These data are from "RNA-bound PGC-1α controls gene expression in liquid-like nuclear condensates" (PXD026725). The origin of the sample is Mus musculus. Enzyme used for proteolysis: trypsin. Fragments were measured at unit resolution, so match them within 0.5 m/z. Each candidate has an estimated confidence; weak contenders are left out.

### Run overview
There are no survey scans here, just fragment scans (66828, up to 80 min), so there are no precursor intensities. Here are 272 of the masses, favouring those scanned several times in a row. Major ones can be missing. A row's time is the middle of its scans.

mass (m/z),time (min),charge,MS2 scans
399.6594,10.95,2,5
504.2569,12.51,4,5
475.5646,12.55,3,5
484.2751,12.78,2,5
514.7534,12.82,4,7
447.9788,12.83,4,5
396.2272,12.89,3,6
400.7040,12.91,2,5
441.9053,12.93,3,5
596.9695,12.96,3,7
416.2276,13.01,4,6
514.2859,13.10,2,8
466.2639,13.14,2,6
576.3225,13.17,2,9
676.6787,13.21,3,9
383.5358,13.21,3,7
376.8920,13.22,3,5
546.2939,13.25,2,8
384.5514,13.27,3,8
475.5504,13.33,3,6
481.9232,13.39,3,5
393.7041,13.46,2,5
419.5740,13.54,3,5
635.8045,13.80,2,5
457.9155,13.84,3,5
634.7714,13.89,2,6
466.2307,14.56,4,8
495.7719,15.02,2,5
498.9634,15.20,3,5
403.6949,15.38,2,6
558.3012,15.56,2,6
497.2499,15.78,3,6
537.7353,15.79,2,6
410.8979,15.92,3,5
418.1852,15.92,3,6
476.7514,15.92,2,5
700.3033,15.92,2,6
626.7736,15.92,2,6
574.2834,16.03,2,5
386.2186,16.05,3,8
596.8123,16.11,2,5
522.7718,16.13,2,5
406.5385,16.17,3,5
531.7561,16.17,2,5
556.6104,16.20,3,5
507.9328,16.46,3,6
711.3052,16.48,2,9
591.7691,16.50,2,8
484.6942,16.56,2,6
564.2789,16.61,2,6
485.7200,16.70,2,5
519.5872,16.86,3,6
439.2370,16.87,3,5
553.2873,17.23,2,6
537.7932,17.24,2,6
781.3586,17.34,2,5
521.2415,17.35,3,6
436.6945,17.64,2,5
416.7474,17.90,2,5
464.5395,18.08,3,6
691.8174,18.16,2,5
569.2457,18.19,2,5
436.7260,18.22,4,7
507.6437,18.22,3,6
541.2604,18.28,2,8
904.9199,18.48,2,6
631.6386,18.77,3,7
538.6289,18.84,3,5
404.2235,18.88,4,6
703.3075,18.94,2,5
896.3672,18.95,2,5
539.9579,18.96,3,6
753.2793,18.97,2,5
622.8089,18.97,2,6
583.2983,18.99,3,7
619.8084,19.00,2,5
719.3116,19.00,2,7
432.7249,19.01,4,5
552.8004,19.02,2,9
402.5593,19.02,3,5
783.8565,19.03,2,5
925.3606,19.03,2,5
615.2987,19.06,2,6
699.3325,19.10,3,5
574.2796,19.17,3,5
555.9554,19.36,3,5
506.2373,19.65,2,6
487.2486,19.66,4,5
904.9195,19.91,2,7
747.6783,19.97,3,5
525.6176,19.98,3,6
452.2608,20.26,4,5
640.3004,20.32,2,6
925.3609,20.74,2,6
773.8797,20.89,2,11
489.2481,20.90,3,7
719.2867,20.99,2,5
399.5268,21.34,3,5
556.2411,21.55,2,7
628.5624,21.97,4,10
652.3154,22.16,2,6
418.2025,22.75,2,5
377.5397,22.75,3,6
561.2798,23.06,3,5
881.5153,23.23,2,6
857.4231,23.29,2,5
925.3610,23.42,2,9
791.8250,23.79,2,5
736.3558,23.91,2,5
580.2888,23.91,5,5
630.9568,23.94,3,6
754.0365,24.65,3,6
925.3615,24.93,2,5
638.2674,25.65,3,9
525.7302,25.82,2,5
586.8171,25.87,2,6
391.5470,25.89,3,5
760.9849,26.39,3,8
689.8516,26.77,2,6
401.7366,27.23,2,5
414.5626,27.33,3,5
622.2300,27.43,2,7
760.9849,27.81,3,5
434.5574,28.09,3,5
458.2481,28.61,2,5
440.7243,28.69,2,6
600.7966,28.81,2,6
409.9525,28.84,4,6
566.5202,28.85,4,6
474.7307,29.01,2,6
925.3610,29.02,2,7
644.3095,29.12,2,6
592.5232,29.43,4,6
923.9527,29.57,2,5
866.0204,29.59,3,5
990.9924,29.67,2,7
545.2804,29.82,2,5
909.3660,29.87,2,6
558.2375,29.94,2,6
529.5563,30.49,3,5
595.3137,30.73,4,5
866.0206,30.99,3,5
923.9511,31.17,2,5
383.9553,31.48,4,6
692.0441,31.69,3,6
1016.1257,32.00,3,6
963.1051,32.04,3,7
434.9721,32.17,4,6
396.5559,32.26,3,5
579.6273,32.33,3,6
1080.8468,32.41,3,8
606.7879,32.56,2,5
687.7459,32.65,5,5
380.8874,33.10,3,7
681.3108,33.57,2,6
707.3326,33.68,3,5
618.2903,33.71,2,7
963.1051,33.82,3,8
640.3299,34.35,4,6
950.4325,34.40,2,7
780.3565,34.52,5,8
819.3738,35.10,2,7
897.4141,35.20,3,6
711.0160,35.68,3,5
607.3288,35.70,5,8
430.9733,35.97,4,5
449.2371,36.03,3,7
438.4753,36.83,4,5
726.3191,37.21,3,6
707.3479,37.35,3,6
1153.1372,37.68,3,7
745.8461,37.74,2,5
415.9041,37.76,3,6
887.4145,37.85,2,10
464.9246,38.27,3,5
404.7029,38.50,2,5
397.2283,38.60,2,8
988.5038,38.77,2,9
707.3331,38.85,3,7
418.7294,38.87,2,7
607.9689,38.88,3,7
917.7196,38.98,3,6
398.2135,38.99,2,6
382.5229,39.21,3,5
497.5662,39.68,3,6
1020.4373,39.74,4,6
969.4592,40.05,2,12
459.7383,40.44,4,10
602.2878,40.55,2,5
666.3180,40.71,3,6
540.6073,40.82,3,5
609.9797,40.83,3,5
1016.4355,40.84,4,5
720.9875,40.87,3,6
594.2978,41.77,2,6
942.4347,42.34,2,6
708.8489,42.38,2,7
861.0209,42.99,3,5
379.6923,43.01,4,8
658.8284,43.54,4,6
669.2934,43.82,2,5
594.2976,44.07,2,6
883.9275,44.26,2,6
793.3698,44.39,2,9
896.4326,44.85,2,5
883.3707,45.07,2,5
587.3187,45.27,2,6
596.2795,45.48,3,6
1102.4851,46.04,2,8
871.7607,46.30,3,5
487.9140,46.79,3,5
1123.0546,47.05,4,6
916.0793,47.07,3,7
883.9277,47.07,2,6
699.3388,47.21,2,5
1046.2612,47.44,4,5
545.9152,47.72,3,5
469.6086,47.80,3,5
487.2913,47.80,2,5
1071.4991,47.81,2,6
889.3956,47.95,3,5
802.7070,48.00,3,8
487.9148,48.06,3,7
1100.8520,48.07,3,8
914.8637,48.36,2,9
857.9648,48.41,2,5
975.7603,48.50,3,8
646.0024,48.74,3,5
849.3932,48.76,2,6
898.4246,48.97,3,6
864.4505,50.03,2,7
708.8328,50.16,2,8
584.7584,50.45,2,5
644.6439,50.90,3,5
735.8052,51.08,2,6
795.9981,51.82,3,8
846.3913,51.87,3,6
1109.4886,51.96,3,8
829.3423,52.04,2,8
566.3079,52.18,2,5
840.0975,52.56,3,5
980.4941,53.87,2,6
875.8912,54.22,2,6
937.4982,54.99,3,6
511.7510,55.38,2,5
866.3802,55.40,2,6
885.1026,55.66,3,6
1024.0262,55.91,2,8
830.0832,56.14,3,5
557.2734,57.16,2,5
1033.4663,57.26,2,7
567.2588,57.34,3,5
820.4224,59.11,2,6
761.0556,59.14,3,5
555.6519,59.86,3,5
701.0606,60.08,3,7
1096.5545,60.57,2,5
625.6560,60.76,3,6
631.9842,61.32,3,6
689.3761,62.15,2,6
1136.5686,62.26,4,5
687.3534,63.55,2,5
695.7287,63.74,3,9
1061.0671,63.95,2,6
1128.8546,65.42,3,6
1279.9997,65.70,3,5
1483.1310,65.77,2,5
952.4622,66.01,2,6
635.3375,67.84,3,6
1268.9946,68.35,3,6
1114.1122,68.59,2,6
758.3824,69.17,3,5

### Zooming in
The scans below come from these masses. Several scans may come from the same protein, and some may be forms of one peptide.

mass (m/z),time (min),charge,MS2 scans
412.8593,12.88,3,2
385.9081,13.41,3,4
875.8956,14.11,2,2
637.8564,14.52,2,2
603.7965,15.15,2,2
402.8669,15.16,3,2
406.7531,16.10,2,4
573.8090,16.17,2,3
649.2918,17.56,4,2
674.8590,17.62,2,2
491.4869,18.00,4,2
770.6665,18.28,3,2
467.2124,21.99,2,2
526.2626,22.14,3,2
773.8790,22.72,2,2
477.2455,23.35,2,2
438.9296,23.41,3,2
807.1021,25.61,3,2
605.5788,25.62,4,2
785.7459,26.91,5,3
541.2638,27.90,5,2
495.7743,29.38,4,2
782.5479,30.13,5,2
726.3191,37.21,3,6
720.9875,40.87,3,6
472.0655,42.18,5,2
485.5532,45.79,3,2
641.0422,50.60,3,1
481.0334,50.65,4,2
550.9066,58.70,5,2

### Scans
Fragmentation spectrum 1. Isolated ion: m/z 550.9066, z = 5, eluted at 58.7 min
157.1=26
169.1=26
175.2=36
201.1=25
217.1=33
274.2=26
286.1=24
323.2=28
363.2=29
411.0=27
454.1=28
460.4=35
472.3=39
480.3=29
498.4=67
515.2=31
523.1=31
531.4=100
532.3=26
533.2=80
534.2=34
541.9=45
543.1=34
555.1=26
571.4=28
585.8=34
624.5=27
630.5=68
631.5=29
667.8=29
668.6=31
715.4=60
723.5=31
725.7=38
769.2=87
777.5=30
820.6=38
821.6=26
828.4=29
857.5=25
Sequences that fit:
1. MISGRPAMDIPPIHPGM[+15.9949]IPPKPLIR - low, 60%
2. MISGRPAM[+15.9949]DIPPIHPGMIPPKPLIR - very low, 20%
3. M[+15.9949]ISGRPAMDIPPIHPGMIPPKPLIR - very low, 10%
These differ only in where the modification sits.
What each peak is (first sequence):
* 498.4 = y4
* 820.6 = y7
* 175.2 = y1
* 217.1 = a2
* 723.5 = y6
* 480.3 = b9^2 or y4-18
* 624.5 = b6-18
* 411.0 = y7^2
* 157.1 = y1-18
* 201.1 = y3^2

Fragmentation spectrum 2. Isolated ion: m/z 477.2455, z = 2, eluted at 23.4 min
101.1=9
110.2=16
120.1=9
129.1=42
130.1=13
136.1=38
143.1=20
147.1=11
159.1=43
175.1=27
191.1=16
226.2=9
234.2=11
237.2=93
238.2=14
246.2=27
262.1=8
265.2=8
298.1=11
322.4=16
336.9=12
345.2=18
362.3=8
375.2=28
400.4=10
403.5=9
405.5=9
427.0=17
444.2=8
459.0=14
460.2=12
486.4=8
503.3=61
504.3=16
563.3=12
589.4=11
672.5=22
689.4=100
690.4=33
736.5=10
Sequences that fit:
1. TYWKEAR - very high, 99%
What each peak is:
* 689.4 = y5
* 237.2 = a2
* 503.3 = y4
* 159.1 = imm W
* 136.1 = imm Y
* 690.4 = y5 13C
* 375.2 = y3
* 175.1 = y1
* 246.2 = y2
* 345.2 = y5^2
* 427.0 = y6^2
* 504.3 = y4 13C
* 265.2 = b2

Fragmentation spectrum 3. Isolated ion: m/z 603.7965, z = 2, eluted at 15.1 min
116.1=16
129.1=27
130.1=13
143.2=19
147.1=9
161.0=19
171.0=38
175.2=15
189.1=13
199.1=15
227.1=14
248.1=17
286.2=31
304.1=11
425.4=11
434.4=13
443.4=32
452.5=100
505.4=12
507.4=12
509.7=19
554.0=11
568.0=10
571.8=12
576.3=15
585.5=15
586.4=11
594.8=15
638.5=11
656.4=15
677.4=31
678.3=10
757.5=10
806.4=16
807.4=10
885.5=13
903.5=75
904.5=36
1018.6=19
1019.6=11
Sequences that fit:
1. STDPETAKETK - very high, 99%
What each peak is:
* 452.5 = y8^2
* 903.5 = y8
* 171.0 = b2-18
* 904.5 = y8 13C
* 443.4 = y8-18^2
* 286.2 = b3-18
* 677.4 = y6
* 129.1 = y1-18
* 509.7 = y9^2
* 161.0 = a2
* 1018.6 = y9
* 248.1 = y2
* 806.4 = y7
* 576.3 = y5
* 594.8 = prec-18^2
* 189.1 = b2
* 885.5 = y8-18
* 505.4 = y4
* 304.1 = b3
* 1019.6 = y9 13C
* 807.4 = y7 13C
* 678.3 = y6 13C
* 147.1 = y1

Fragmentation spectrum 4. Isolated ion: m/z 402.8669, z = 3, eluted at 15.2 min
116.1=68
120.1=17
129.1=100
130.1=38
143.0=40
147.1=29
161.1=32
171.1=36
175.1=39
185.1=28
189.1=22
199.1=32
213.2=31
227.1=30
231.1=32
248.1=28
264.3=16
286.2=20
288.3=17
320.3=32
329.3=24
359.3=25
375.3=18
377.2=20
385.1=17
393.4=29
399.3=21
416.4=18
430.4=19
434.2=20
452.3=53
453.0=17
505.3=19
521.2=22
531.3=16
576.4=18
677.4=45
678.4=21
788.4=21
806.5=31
The same neutral mass as scan 3, at another charge and at about the same time. Shared peaks include scan 3's b2, y1, y2, y4, y5, y6, y7 and y8^2.
Sequences that fit:
1. STDPETAKETK - very high, 99%
What each peak is:
* 129.1 = y1-18
* 452.3 = y8^2
* 677.4 = y6
* 171.1 = b2-18
* 161.1 = a2
* 231.1 = y2-17
* 806.5 = y7
* 147.1 = y1
* 248.1 = y2
* 359.3 = y3-18
* 189.1 = b2
* 788.4 = y7-18
* 678.4 = y6 13C
* 377.2 = y3
* 286.2 = b3-18
* 505.3 = y4
* 576.4 = y5

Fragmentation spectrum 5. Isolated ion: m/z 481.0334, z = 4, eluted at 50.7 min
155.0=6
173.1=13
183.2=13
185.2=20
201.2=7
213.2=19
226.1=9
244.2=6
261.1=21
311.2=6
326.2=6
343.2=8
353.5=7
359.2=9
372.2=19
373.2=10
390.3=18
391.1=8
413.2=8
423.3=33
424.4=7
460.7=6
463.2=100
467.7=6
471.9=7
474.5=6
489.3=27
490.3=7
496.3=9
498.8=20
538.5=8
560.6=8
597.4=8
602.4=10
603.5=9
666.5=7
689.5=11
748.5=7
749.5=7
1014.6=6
Sequences that fit:
1. AGPIKAQKLPDLSLVENK - very high, 99%
What each peak is:
* 489.3 = y4
* 261.1 = y2
* 498.8 = y9-18^2
* 372.2 = y3-18
* 390.3 = y3
* 689.5 = y6
* 602.4 = y5
* 226.1 = b3
* 538.5 = b6
* 490.3 = y4 13C
* 666.5 = b7
* 244.2 = y2-17
* 311.2 = a4
* 1014.6 = y9

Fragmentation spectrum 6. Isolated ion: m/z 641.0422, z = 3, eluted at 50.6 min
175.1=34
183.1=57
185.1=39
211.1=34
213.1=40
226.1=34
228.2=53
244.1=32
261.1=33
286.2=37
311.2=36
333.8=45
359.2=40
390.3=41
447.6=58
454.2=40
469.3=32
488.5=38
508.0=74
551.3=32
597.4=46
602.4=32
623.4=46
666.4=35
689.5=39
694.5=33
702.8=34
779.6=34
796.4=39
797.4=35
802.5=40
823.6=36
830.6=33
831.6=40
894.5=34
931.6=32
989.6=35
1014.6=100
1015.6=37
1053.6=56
The same neutral mass as scan 5, in a different charge state and at about the same time. Recurring here: scan 5's b3, b7, y2, y3, y5, y6 and y9.
Sequences that fit:
1. AGPIKAQKLPDLSLVENK - high, 90%
What each peak is:
* 1014.6 = y9
* 508.0 = y9^2
* 333.8 = b7^2
* 390.3 = y3
* 454.2 = b9^2
* 802.5 = y7
* 689.5 = y6
* 1015.6 = y9 13C
* 666.4 = b7
* 226.1 = b3
* 261.1 = y2
* 602.4 = y5

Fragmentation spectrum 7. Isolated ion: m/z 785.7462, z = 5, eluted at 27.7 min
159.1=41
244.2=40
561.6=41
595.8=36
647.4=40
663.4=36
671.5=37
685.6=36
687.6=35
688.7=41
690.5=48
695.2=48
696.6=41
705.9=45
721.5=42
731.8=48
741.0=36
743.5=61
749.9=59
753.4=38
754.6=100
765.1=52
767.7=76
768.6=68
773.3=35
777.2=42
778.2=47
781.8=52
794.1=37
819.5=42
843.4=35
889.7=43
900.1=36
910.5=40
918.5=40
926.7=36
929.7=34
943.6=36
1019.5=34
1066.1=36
Sequences that fit:
1. SAEETGDARPETAM[+15.9949]DHEHM[+15.9949]TAAYPVEHSQLETHSK - high, 90%
What each peak is:
* 159.1 = b2

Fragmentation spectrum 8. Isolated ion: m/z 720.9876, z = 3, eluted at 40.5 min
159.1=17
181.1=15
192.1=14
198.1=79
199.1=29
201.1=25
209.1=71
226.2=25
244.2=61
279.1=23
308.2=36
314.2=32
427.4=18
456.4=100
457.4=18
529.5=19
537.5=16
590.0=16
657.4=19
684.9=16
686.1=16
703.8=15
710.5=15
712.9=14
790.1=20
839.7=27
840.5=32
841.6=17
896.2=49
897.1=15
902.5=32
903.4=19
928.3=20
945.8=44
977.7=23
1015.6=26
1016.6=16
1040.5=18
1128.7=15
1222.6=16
Sequences that fit:
1. MM[+15.9949]WGSDPYHAEPQQAATPK - low, 60%
2. M[+15.9949]MWGSDPYHAEPQQAATPK - very low, 30%
These differ only in where the modification sits.
What each peak is (first sequence):
* 244.2 = y2
* 308.2 = y6^2
* 840.5 = y8
* 1015.6 = y18^2
* 226.2 = y2-18
* 279.1 = b2
* 1040.5 = y10
* 841.6 = y8 13C
* 159.1 = imm W

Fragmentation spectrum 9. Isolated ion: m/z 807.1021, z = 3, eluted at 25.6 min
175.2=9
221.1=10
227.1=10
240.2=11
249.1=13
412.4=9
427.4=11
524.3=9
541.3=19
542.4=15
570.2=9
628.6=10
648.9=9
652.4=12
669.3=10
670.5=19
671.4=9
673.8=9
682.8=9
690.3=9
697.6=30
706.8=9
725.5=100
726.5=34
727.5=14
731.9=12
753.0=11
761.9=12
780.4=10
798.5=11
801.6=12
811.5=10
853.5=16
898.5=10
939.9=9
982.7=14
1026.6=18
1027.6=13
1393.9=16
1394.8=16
Sequences that fit:
1. KVKDAQQVEPEGQEKPSPAVVR - very high, 99%
What each peak is:
* 725.5 = y7
* 726.5 = y7 13C
* 697.6 = y13^2
* 670.5 = b6
* 541.3 = y5
* 1026.6 = b9
* 853.5 = y8
* 1393.9 = y13
* 1394.8 = y13 13C
* 982.7 = y9
* 1027.6 = b9 13C
* 652.4 = b6-18
* 761.9 = y14^2
* 753.0 = y14-18^2
* 427.4 = y4-17 or y8^2
* 798.5 = b7
* 811.5 = y15^2
* 780.4 = b7-18
* 628.6 = y6
* 671.4 = b6 13C
* 524.3 = b5-18 or y5-17
* 648.9 = y12^2
* 939.9 = y17^2 or b17^2
* 175.2 = y1

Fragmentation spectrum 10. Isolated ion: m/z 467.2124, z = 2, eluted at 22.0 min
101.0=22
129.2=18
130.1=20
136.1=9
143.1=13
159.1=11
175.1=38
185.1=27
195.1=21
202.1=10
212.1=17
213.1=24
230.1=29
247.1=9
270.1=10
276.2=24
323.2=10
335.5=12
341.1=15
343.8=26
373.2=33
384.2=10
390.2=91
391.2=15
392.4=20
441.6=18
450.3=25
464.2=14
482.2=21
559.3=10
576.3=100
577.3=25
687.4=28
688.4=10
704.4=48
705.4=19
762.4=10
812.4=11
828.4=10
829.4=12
Sequences that fit:
1. DNQWNTR - very high, 99%
What each peak is:
* 576.3 = y4
* 390.2 = y3
* 704.4 = y5
* 175.1 = y1
* 373.2 = y3-17
* 230.1 = b2
* 687.4 = y5-17
* 577.3 = y4 13C
* 213.1 = b2-17
* 276.2 = y2
* 705.4 = y5 13C
* 212.1 = b2-18
* 341.1 = b3-17
* 391.2 = y3 13C
* 159.1 = imm W
* 559.3 = y4-17
* 688.4 = y5-17 13C
* 202.1 = a2

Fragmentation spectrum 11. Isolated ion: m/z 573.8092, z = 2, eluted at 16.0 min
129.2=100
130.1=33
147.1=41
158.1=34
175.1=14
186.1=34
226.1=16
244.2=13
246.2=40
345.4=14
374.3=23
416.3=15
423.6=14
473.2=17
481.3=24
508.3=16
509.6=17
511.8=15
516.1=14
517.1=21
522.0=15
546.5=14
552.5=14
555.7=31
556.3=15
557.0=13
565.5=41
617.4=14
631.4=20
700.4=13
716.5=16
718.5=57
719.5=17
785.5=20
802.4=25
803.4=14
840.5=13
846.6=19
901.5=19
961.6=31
Sequences that fit:
1. NADKSSQAVVK - very high, 99%
What each peak is:
* 129.2 = y1-18
* 718.5 = y7
* 147.1 = y1
* 246.2 = y2
* 186.1 = b2
* 158.1 = a2
* 961.6 = y9
* 802.4 = b8
* 481.3 = y9^2
* 517.1 = y10^2
* 785.5 = b8-17
* 631.4 = y6
* 901.5 = b9
* 846.6 = y8
* 719.5 = y7 13C
* 416.3 = y4
* 345.4 = y3
* 803.4 = b8 13C

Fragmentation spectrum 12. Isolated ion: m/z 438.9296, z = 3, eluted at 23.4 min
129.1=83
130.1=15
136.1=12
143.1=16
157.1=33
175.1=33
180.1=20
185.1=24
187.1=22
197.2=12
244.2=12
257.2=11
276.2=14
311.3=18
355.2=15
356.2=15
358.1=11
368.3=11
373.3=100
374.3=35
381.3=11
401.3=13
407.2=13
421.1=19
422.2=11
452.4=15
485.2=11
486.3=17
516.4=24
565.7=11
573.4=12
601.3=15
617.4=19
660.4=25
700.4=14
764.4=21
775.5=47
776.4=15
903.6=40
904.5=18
Sequences that fit:
1. LAVKKDSSLPTR - very high, 99%
What each peak is:
* 373.3 = y3
* 775.5 = y7
* 903.6 = y8
* 374.3 = y3 13C
* 175.1 = y1
* 157.1 = y1-18 or a2
* 660.4 = y6
* 185.1 = b2
* 516.4 = y9^2
* 187.1 = y3^2
* 904.5 = y8 13C
* 486.3 = y4
* 452.4 = y8^2
* 355.2 = y3-18
* 601.3 = y11^2
* 776.4 = y7 13C
* 276.2 = y2
* 401.3 = y11^3
* 573.4 = y5

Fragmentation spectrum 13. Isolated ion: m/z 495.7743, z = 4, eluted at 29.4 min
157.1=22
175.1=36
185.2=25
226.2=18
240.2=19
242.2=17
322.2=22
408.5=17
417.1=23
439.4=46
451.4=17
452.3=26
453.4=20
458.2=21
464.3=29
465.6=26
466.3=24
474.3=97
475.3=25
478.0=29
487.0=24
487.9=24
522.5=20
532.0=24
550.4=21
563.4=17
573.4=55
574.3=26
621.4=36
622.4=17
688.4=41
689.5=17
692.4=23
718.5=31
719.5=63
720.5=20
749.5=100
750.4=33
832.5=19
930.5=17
Sequences that fit:
1. EEKPPEKVINKDVGIER - very high, 99%
What each peak is:
* 474.3 = y4
* 573.4 = y5
* 688.4 = y6
* 175.1 = y1
* 574.3 = y5 13C
* 475.3 = y4 13C
* 532.0 = y14^3
* 157.1 = y1-18
* 522.5 = y9^2
* 930.5 = y8
* 689.5 = y6 13C

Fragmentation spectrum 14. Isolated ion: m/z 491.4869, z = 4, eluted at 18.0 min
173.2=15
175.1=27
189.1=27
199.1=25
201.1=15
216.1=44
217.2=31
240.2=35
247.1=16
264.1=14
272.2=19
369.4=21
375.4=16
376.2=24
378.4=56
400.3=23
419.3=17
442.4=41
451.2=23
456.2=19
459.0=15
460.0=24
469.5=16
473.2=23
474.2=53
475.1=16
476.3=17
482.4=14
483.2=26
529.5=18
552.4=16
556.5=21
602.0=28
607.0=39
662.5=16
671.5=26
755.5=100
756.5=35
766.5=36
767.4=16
Sequences that fit:
1. C[+57.0215]MDSKETVEKPEEKPR - very high, 99%
What each peak is:
* 755.5 = y6
* 378.4 = y6^2
* 442.4 = y7^2
* 607.0 = y10^2
* 756.5 = y6 13C
* 175.1 = y1
* 671.5 = y11^2
* 376.2 = b6^2
* 400.3 = y3
* 556.5 = y9^2
* 272.2 = y2
* 529.5 = y4
* 476.3 = b8^2 or b4-18
* 264.1 = a2

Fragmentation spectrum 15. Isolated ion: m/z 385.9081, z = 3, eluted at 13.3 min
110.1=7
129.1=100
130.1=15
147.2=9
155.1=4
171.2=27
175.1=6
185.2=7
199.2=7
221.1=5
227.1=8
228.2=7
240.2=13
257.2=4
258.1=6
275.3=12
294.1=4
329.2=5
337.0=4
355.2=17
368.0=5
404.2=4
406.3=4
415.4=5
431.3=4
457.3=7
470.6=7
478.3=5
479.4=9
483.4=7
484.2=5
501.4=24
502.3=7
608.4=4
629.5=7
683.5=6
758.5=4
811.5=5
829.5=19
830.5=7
Sequences that fit:
1. VVKAEKPEKK - very high, 99%
What each peak is:
* 129.1 = y1-18
* 171.2 = a2
* 501.4 = y4
* 829.5 = y7
* 275.3 = y2
* 147.2 = y1
* 479.4 = y8^2
* 199.2 = b2
* 502.3 = y4 13C
* 483.4 = y4-18
* 629.5 = y5
* 830.5 = y7 13C
* 415.4 = y7^2
* 811.5 = y7-18
* 257.2 = y2-18
* 758.5 = y6

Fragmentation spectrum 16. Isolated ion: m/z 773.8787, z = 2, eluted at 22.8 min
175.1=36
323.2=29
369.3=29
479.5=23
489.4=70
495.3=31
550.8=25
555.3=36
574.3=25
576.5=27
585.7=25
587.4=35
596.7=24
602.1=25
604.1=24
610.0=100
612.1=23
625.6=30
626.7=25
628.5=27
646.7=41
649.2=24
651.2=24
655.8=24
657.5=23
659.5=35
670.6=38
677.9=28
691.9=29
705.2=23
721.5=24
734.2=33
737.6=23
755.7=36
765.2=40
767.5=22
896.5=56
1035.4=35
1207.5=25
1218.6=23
Sequences that fit:
1. QAEPPKPEDGEPPR - high, 90%
What each peak is:
* 610.0 = y11^2
* 896.5 = y8
* 765.2 = prec-18^2
* 555.3 = y5
* 175.1 = y1
* 495.3 = a5
* 369.3 = y3
* 1218.6 = y11

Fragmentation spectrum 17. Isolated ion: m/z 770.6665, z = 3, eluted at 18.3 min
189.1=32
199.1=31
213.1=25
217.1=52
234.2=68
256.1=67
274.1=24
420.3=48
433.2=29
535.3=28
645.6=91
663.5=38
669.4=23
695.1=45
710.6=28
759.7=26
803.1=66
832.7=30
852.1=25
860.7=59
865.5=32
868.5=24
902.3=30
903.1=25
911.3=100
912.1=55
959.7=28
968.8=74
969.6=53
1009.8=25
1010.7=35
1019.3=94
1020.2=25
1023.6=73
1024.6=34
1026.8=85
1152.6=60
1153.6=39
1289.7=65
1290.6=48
Sequences that fit:
1. GSETDTDSEVHESASDKDSVSK - very high, 99%
What each peak is:
* 911.3 = y17^2
* 1019.3 = y19^2
* 645.6 = y12^2
* 968.8 = y18^2
* 1023.6 = y10
* 234.2 = y2
* 803.1 = y15^2
* 1289.7 = y12
* 1152.6 = y11
* 860.7 = y16^2
* 420.3 = y4
* 1290.6 = y12 13C
* 695.1 = y13^2
* 1153.6 = y11 13C
* 663.5 = y6
* 1024.6 = y10 13C
* 865.5 = y8
* 902.3 = y17-18^2
* 433.2 = y8^2
* 535.3 = y5
* 959.7 = y18-18^2
* 759.7 = y14^2
* 274.1 = b3

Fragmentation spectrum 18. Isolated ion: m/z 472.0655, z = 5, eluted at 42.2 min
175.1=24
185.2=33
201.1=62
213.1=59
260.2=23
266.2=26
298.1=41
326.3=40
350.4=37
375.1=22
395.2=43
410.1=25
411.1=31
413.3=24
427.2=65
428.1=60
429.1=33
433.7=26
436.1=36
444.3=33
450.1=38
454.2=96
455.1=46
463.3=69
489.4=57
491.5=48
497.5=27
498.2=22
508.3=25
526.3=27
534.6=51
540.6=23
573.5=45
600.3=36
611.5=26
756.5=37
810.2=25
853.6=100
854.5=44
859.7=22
Sequences that fit:
1. LPDLSLVENKEHKPGPIGKER - very high, 99%
What each peak is:
* 853.6 = y8
* 489.4 = y4
* 573.5 = y15^3
* 854.5 = y8 13C
* 298.1 = a3
* 326.3 = b3
* 756.5 = y7
* 526.3 = b5
* 497.5 = y13^3
* 508.3 = b5-18
* 810.2 = y14^2
* 175.1 = y1
* 540.6 = y14^3
* 859.7 = y15^2

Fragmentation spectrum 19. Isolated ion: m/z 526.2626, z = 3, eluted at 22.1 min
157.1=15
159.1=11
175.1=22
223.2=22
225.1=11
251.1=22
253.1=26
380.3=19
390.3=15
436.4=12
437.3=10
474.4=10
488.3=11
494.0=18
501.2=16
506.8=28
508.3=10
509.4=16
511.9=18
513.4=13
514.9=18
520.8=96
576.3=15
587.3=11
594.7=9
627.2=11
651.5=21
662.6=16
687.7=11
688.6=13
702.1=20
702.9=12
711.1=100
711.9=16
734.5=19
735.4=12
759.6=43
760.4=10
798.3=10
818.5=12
Relative to scan 10, this peptide measures about 643.36 Da heavier. Shared peaks include that scan's y1, y3 and y4.
Sequences that fit:
1. RPAYRDNQWNTR - very high, 99%
What each peak is:
* 711.1 = y11^2
* 759.6 = b6
* 175.1 = y1
* 651.5 = b10^2
* 702.1 = b11^2 or y11-18^2
* 380.3 = b6^2
* 501.2 = b8^2
* 662.6 = y10^2
* 576.3 = y4
* 390.3 = y3
* 157.1 = y1-18
* 818.5 = y6
* 159.1 = imm W
* 627.2 = y9^2
* 488.3 = b4
* 760.4 = b6 13C
* 594.7 = b9^2

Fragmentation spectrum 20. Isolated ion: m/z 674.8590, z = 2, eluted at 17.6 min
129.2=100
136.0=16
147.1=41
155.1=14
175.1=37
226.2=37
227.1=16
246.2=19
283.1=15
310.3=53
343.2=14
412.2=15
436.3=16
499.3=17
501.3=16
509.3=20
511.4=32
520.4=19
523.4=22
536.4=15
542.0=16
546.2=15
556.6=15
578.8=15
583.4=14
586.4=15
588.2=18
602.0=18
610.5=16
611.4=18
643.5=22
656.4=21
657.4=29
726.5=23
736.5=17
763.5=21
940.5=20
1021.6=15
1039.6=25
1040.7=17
Sequences that fit:
1. SSEGPKPEKVYK - very high, 99%
What each peak is:
* 129.2 = y1-18
* 310.3 = y2
* 147.1 = a2 or y1
* 175.1 = b2
* 511.4 = b10-18^2
* 1039.6 = b10
* 523.4 = y9^2
* 763.5 = y6
* 940.5 = b9
* 520.4 = y4-17 or b10^2
* 602.0 = b11^2
* 1040.7 = b10 13C
* 136.0 = imm Y
* 1021.6 = b10-18
* 586.4 = b6
* 343.2 = b4-18

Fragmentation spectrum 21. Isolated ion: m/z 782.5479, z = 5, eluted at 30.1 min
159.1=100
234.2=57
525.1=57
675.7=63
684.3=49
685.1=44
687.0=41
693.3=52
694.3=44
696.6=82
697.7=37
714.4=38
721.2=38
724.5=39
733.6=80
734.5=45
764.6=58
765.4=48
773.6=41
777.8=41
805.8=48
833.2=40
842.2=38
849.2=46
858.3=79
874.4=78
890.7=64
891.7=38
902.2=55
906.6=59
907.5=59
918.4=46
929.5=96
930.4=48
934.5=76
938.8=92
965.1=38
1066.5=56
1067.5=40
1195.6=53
Sequences that fit:
1. SAEETGDARPETAM[+15.9949]DHEHMTAAYPVEHSQLETHSK - moderate, 70%
2. SAEETGDARPETAMDHEHM[+15.9949]TAAYPVEHSQLETHSK - very low, 15%
These differ only in where the modification sits.
What each peak is (first sequence):
* 159.1 = b2
* 929.5 = y8
* 696.6 = y12^2
* 234.2 = y2
* 1066.5 = y9
* 1195.6 = y10
* 930.4 = y8 13C
* 1067.5 = y9 13C
* 965.1 = y17^2
* 714.4 = y6

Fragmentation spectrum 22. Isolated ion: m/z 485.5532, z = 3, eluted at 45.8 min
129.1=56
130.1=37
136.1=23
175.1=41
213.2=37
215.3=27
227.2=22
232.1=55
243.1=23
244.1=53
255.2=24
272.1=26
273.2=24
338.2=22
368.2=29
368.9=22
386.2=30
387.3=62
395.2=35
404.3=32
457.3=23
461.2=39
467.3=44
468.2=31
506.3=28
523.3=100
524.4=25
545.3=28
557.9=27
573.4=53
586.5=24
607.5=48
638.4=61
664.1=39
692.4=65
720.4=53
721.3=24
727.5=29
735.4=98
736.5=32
Sequences that fit:
1. DRDWFPDQGYR - very high, 99%
What each peak is:
* 523.3 = y4
* 735.4 = y6
* 387.3 = b3
* 638.4 = y5
* 720.4 = b5
* 573.4 = b4
* 175.1 = y1
* 395.2 = y3
* 736.5 = y6 13C
* 368.2 = y6^2
* 506.3 = y4-17
* 545.3 = a4
* 272.1 = b2
* 524.4 = y4 13C
* 721.3 = b5 13C
* 255.2 = b2-17
* 136.1 = imm Y
* 338.2 = y2

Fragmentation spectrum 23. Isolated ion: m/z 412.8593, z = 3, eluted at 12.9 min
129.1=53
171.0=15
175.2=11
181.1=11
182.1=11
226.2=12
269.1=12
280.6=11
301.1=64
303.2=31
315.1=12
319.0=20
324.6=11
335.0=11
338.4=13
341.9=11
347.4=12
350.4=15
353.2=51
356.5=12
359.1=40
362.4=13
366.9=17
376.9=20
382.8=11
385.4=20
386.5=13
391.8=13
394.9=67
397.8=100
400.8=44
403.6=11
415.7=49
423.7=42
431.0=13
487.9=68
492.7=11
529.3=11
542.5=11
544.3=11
Sequences that fit:
1. DM[+15.9949]KEEREQR - high, 90%
What each peak is:
* 487.9 = y7^2
* 423.7 = y6^2
* 359.1 = y5^2
* 303.2 = y2
* 175.2 = y1

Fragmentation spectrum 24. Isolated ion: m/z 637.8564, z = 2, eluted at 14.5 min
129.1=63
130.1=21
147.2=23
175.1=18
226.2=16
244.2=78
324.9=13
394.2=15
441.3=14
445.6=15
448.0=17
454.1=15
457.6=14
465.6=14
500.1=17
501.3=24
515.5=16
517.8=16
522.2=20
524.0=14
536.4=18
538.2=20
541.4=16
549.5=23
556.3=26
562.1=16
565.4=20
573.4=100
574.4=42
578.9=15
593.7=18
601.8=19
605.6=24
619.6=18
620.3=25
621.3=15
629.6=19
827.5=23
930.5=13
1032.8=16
Sequences that fit:
1. KNADKSSQAVVK - high, 90%
What each peak is:
* 129.1 = y1-18
* 147.2 = y1
* 1032.8 = y10
* 515.5 = b10^2
* 226.2 = b2-17
* 930.5 = b9

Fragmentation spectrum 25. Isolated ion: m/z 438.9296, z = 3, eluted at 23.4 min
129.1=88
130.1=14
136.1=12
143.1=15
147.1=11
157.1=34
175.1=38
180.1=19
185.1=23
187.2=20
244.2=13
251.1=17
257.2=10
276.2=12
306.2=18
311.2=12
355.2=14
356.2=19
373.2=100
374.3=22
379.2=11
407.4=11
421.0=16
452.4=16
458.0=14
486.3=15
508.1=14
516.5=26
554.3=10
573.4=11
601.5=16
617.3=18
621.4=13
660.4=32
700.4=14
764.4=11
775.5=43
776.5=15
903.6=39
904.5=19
Same precursor as scan 12 and at about the same time. Recurring here: that scan's y4, y5, y6, y7, y8, y8^2, y9^2 and y11^2.
Sequences that fit:
1. LAVKKDSSLPTR - very high, 99%
What each peak is:
* 373.2 = y3
* 775.5 = y7
* 903.6 = y8
* 175.1 = y1
* 157.1 = a2 or y1-18
* 660.4 = y6
* 516.5 = y9^2
* 185.1 = b2
* 374.3 = y3 13C
* 187.2 = y3^2
* 356.2 = y3-17
* 904.5 = y8 13C
* 601.5 = y11^2
* 452.4 = y8^2
* 776.5 = y7 13C
* 486.3 = y4
* 276.2 = y2
* 379.2 = y7-18^2
* 573.4 = y5

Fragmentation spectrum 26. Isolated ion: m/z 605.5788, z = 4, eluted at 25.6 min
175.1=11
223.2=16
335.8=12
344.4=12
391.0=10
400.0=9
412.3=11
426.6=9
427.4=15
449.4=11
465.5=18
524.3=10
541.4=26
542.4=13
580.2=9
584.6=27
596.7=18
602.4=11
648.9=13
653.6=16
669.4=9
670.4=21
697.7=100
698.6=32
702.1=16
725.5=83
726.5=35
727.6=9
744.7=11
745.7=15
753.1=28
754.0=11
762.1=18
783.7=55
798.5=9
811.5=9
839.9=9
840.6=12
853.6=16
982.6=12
The same neutral mass as scan 9, at another charge and at about the same time. Shared peaks include that scan's y5, y7, y8, y9, y12^2, y13^2, y14^2 and y15^2.
Sequences that fit:
1. KVKDAQQVEPEGQEKPSPAVVR - very high, 99%
What each peak is:
* 697.7 = y13^2
* 725.5 = y7
* 783.7 = b14^2
* 726.5 = y7 13C
* 584.6 = y11^2
* 541.4 = y5
* 670.4 = b6
* 762.1 = y14^2
* 465.5 = y13^3
* 853.6 = y8
* 648.9 = y12^2
* 335.8 = b6^2
* 982.6 = y9
* 449.4 = b8^2
* 175.1 = y1
* 524.3 = b5-18 or y5-17
* 400.0 = b7^2
* 811.5 = y15^2
* 798.5 = b7

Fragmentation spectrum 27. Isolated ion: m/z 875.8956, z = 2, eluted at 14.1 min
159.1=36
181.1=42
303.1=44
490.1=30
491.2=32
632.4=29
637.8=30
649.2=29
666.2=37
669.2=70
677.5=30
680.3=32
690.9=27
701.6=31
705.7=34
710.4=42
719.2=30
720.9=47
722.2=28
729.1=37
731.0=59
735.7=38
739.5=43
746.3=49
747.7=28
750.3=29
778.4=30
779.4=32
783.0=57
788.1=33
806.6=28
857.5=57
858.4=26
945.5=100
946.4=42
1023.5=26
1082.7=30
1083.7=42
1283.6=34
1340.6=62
Sequences that fit:
1. SVSHGSNHAQNAEEQR - very high, 99%
What each peak is:
* 945.5 = y8
* 669.2 = b7
* 1340.6 = y12
* 783.0 = y14^2
* 746.3 = y6
* 303.1 = y2
* 739.5 = y13^2
* 946.4 = y8 13C
* 159.1 = a2
* 1283.6 = y11
* 1082.7 = y9
* 778.4 = a8
* 632.4 = y5
* 806.6 = b8

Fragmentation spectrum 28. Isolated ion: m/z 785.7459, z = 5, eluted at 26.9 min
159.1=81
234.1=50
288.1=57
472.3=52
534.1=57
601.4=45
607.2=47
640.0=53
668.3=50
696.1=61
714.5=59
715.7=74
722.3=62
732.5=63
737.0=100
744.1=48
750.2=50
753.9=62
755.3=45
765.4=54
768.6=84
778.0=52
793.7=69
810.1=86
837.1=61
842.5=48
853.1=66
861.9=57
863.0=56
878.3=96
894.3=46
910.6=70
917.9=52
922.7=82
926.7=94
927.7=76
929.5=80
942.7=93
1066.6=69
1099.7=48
Sequences that fit:
1. SAEETGDARPETAM[+15.9949]DHEHM[+15.9949]TAAYPVEHSQLETHSK - high, 90%
What each peak is:
* 922.7 = b17^2
* 159.1 = b2
* 929.5 = y8
* 1066.6 = y9
* 714.5 = y6
* 288.1 = b3
* 472.3 = y4
* 234.1 = y2
* 842.5 = y7
* 601.4 = y5

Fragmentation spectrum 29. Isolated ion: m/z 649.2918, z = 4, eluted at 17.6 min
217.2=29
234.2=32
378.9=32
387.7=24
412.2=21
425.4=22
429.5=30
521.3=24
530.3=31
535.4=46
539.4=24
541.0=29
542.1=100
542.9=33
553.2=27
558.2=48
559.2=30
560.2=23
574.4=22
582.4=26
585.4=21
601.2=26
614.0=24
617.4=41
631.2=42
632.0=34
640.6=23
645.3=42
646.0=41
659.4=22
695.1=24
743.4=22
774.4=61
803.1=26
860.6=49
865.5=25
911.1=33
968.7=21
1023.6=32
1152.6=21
Against scan 17, this peptide measures about 284.16 Da heavier. Shared peaks include that scan's y8, y10, y11, y13^2, y15^2, y16^2, y17^2 and y18^2. Shifted by that mass: scan 17's b3 to 558.2 (b5 here).
Sequences that fit:
1. QRGSETDTDSEVHESASDKDSVSK - very high, 99%
What each peak is:
* 774.4 = b7
* 860.6 = y16^2
* 558.2 = b5
* 535.4 = y5
* 911.1 = y17^2
* 1023.6 = y10
* 234.2 = y2
* 217.2 = y2-17
* 803.1 = y15^2
* 865.5 = y8
* 695.1 = y13^2
* 387.7 = b7^2
* 539.4 = b10^2
* 574.4 = y16^3
* 659.4 = b6
* 968.7 = y18^2
* 1152.6 = y11
* 412.2 = b4-17

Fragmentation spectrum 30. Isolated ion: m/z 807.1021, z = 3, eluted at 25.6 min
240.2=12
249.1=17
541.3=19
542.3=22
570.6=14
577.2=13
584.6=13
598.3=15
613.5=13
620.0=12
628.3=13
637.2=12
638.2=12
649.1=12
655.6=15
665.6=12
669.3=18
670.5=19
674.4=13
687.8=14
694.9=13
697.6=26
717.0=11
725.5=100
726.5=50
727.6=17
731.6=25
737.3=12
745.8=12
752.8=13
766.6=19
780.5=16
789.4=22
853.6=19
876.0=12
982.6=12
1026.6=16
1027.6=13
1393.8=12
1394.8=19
Same precursor as scan 9 and at about the same time. Shared peaks include scan 9's y5, y6, y7, y8, y9, y12^2, y13 and y13^2.
Sequences that fit:
1. KVKDAQQVEPEGQEKPSPAVVR - very high, 99%
What each peak is:
* 725.5 = y7
* 726.5 = y7 13C
* 697.6 = y13^2
* 731.6 = y20^3
* 542.3 = b5
* 541.3 = y5
* 670.5 = b6
* 853.6 = y8
* 780.5 = b7-18
* 1026.6 = b9
* 598.3 = b16^3
* 655.6 = b12^2
* 584.6 = y11^2
* 628.3 = y6
* 1027.6 = b9 13C
* 1393.8 = y13
* 982.6 = y9
* 649.1 = y12^2

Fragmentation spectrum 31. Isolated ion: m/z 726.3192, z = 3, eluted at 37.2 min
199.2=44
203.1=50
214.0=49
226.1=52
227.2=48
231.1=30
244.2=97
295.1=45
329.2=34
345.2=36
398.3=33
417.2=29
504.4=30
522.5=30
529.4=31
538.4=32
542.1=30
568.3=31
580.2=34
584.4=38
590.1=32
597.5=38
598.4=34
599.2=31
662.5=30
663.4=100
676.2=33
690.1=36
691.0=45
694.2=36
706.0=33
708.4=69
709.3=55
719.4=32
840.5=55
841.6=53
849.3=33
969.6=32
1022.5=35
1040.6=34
Sequences that fit:
1. M[+15.9949]M[+15.9949]WGSDPYHAEPQQAATPK - very high, 99%
What each peak is:
* 244.2 = y2
* 840.5 = y8
* 295.1 = b2
* 345.2 = y3
* 1040.6 = y10
* 849.3 = y16^2
* 538.4 = b4
* 969.6 = y9
* 719.4 = y13^2

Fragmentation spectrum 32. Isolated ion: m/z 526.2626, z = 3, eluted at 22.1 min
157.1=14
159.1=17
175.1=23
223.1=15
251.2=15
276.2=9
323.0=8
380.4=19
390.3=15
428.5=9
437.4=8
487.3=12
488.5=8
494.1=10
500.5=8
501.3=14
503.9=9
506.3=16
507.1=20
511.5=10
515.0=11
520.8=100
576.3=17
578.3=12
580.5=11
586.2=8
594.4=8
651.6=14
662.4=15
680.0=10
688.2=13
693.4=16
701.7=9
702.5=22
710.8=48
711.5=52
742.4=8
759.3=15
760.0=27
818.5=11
The same precursor as scan 19 and at about the same time. The peaks in common include that scan's b9^2, b10^2, y1, y3, y4, y6, y10^2 and y11^2.
Sequences that fit:
1. RPAYRDNQWNTR - very high, 99%
What each peak is:
* 710.8 = y11^2
* 175.1 = y1
* 380.4 = b6^2
* 159.1 = imm W
* 576.3 = y4
* 662.4 = y10^2
* 390.3 = y3
* 651.6 = b10^2
* 501.3 = b8^2
* 157.1 = y1-18
* 818.5 = y6
* 276.2 = y2
* 323.0 = b5^2
* 437.4 = b7^2
* 594.4 = b9^2
* 742.4 = b6-17

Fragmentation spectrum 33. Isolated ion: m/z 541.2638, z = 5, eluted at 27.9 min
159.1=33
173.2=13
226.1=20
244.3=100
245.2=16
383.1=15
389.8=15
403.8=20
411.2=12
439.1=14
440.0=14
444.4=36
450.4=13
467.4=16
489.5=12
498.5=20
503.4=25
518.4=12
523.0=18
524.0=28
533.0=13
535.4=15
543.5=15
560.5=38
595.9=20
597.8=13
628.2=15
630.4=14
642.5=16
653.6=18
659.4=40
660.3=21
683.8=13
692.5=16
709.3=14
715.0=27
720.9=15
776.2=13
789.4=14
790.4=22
Sequences that fit:
1. SVSHGSNHAQNAEEQRNEPSVSIPK - very high, 99%
What each peak is:
* 244.3 = y2
* 659.4 = b18^3
* 560.5 = b11^2
* 444.4 = y4
* 159.1 = a2
* 503.4 = b10^2
* 595.9 = b12^2
* 403.8 = b8^2
* 692.5 = y12^2
* 543.5 = y5
* 630.4 = y6
* 411.2 = b4

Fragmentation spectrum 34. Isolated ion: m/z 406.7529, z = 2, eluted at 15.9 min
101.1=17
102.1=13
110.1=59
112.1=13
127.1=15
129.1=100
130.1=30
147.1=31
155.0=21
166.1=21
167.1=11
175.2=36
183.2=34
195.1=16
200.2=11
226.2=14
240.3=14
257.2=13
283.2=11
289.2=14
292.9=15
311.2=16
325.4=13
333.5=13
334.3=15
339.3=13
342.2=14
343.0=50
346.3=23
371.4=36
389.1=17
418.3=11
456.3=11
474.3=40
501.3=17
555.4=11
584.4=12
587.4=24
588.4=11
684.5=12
Sequences that fit:
1. AGPIKAQK - very high, 99%
What each peak is:
* 129.1 = b2
* 343.0 = y6^2
* 474.3 = y4
* 371.4 = y7^2
* 147.1 = y1
* 587.4 = y5
* 346.3 = y3
* 101.1 = a2
* 311.2 = a4
* 226.2 = b3
* 257.2 = y2-18
* 339.3 = b4
* 684.5 = y6
* 588.4 = y5 13C

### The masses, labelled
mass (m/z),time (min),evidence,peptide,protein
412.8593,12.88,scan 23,DM[+15.9949]KEEREQR,Prrc2c
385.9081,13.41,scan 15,VVKAEKPEKK,Prrc2c
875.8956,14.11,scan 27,SVSHGSNHAQNAEEQR,Prrc2c
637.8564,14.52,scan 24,KNADKSSQAVVK,Prrc2c
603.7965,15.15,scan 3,STDPETAKETK,Prrc2c
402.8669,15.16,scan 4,STDPETAKETK,Prrc2c
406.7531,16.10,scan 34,AGPIKAQK,Prrc2c
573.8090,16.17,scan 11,NADKSSQAVVK,Prrc2c
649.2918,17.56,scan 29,QRGSETDTDSEVHESASDKDSVSK,Prrc2c
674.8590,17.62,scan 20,SSEGPKPEKVYK,Prrc2c
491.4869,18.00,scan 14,C[+57.0215]MDSKETVEKPEEKPR,Prrc2c
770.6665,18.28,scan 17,GSETDTDSEVHESASDKDSVSK,Prrc2c
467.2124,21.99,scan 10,DNQWNTR,Prrc2c
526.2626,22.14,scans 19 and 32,RPAYRDNQWNTR,Prrc2c
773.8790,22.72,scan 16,QAEPPKPEDGEPPR,Prrc2c
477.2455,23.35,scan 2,TYWKEAR,Prrc2c
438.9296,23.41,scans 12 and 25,LAVKKDSSLPTR,Prrc2c
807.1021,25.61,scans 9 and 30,KVKDAQQVEPEGQEKPSPAVVR,Prrc2c
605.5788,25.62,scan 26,KVKDAQQVEPEGQEKPSPAVVR,Prrc2c
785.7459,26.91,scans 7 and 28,SAEETGDARPETAM[+15.9949]DHEHM[+15.9949]TAAYPVEHSQLETHSK,Prrc2c
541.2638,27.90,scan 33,SVSHGSNHAQNAEEQRNEPSVSIPK,Prrc2c
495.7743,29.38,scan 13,EEKPPEKVINKDVGIER,Prrc2c
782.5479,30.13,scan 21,SAEETGDARPETAM[+15.9949]DHEHMTAAYPVEHSQLETHSK (site uncertain),Prrc2c
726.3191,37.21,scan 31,M[+15.9949]M[+15.9949]WGSDPYHAEPQQAATPK,Prrc2c
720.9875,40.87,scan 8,MM[+15.9949]WGSDPYHAEPQQAATPK (site uncertain),Prrc2c
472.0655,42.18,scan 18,LPDLSLVENKEHKPGPIGKER,Prrc2c
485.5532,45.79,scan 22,DRDWFPDQGYR,Prrc2c
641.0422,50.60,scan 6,AGPIKAQKLPDLSLVENK,Prrc2c
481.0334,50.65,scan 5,AGPIKAQKLPDLSLVENK,Prrc2c
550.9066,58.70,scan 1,MISGRPAMDIPPIHPGM[+15.9949]IPPKPLIR (site uncertain),Prrc2c

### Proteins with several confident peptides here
- Scans 1, 2, 3, 4, 5, 6, 7, 8, 9, 10, 11, 12, 13, 14, 15, 16, 17, 18, 19, 20, 21, 22, 23, 24, 25, 26, 27, 28, 29, 30, 31, 32, 33 and 34: 25 peptides of Protein PRRC2C (Prrc2c, Q3TLH4). These scans cover residues 724-748, 781-834, 899-923, 928-943, 950-961, 998-1006, 1021-1030, 1107-1123, 1130-1159, 1233-1256, 1340-1365, 1487-1498, 2045-2073 and 2079-2111 of its 2846 residues.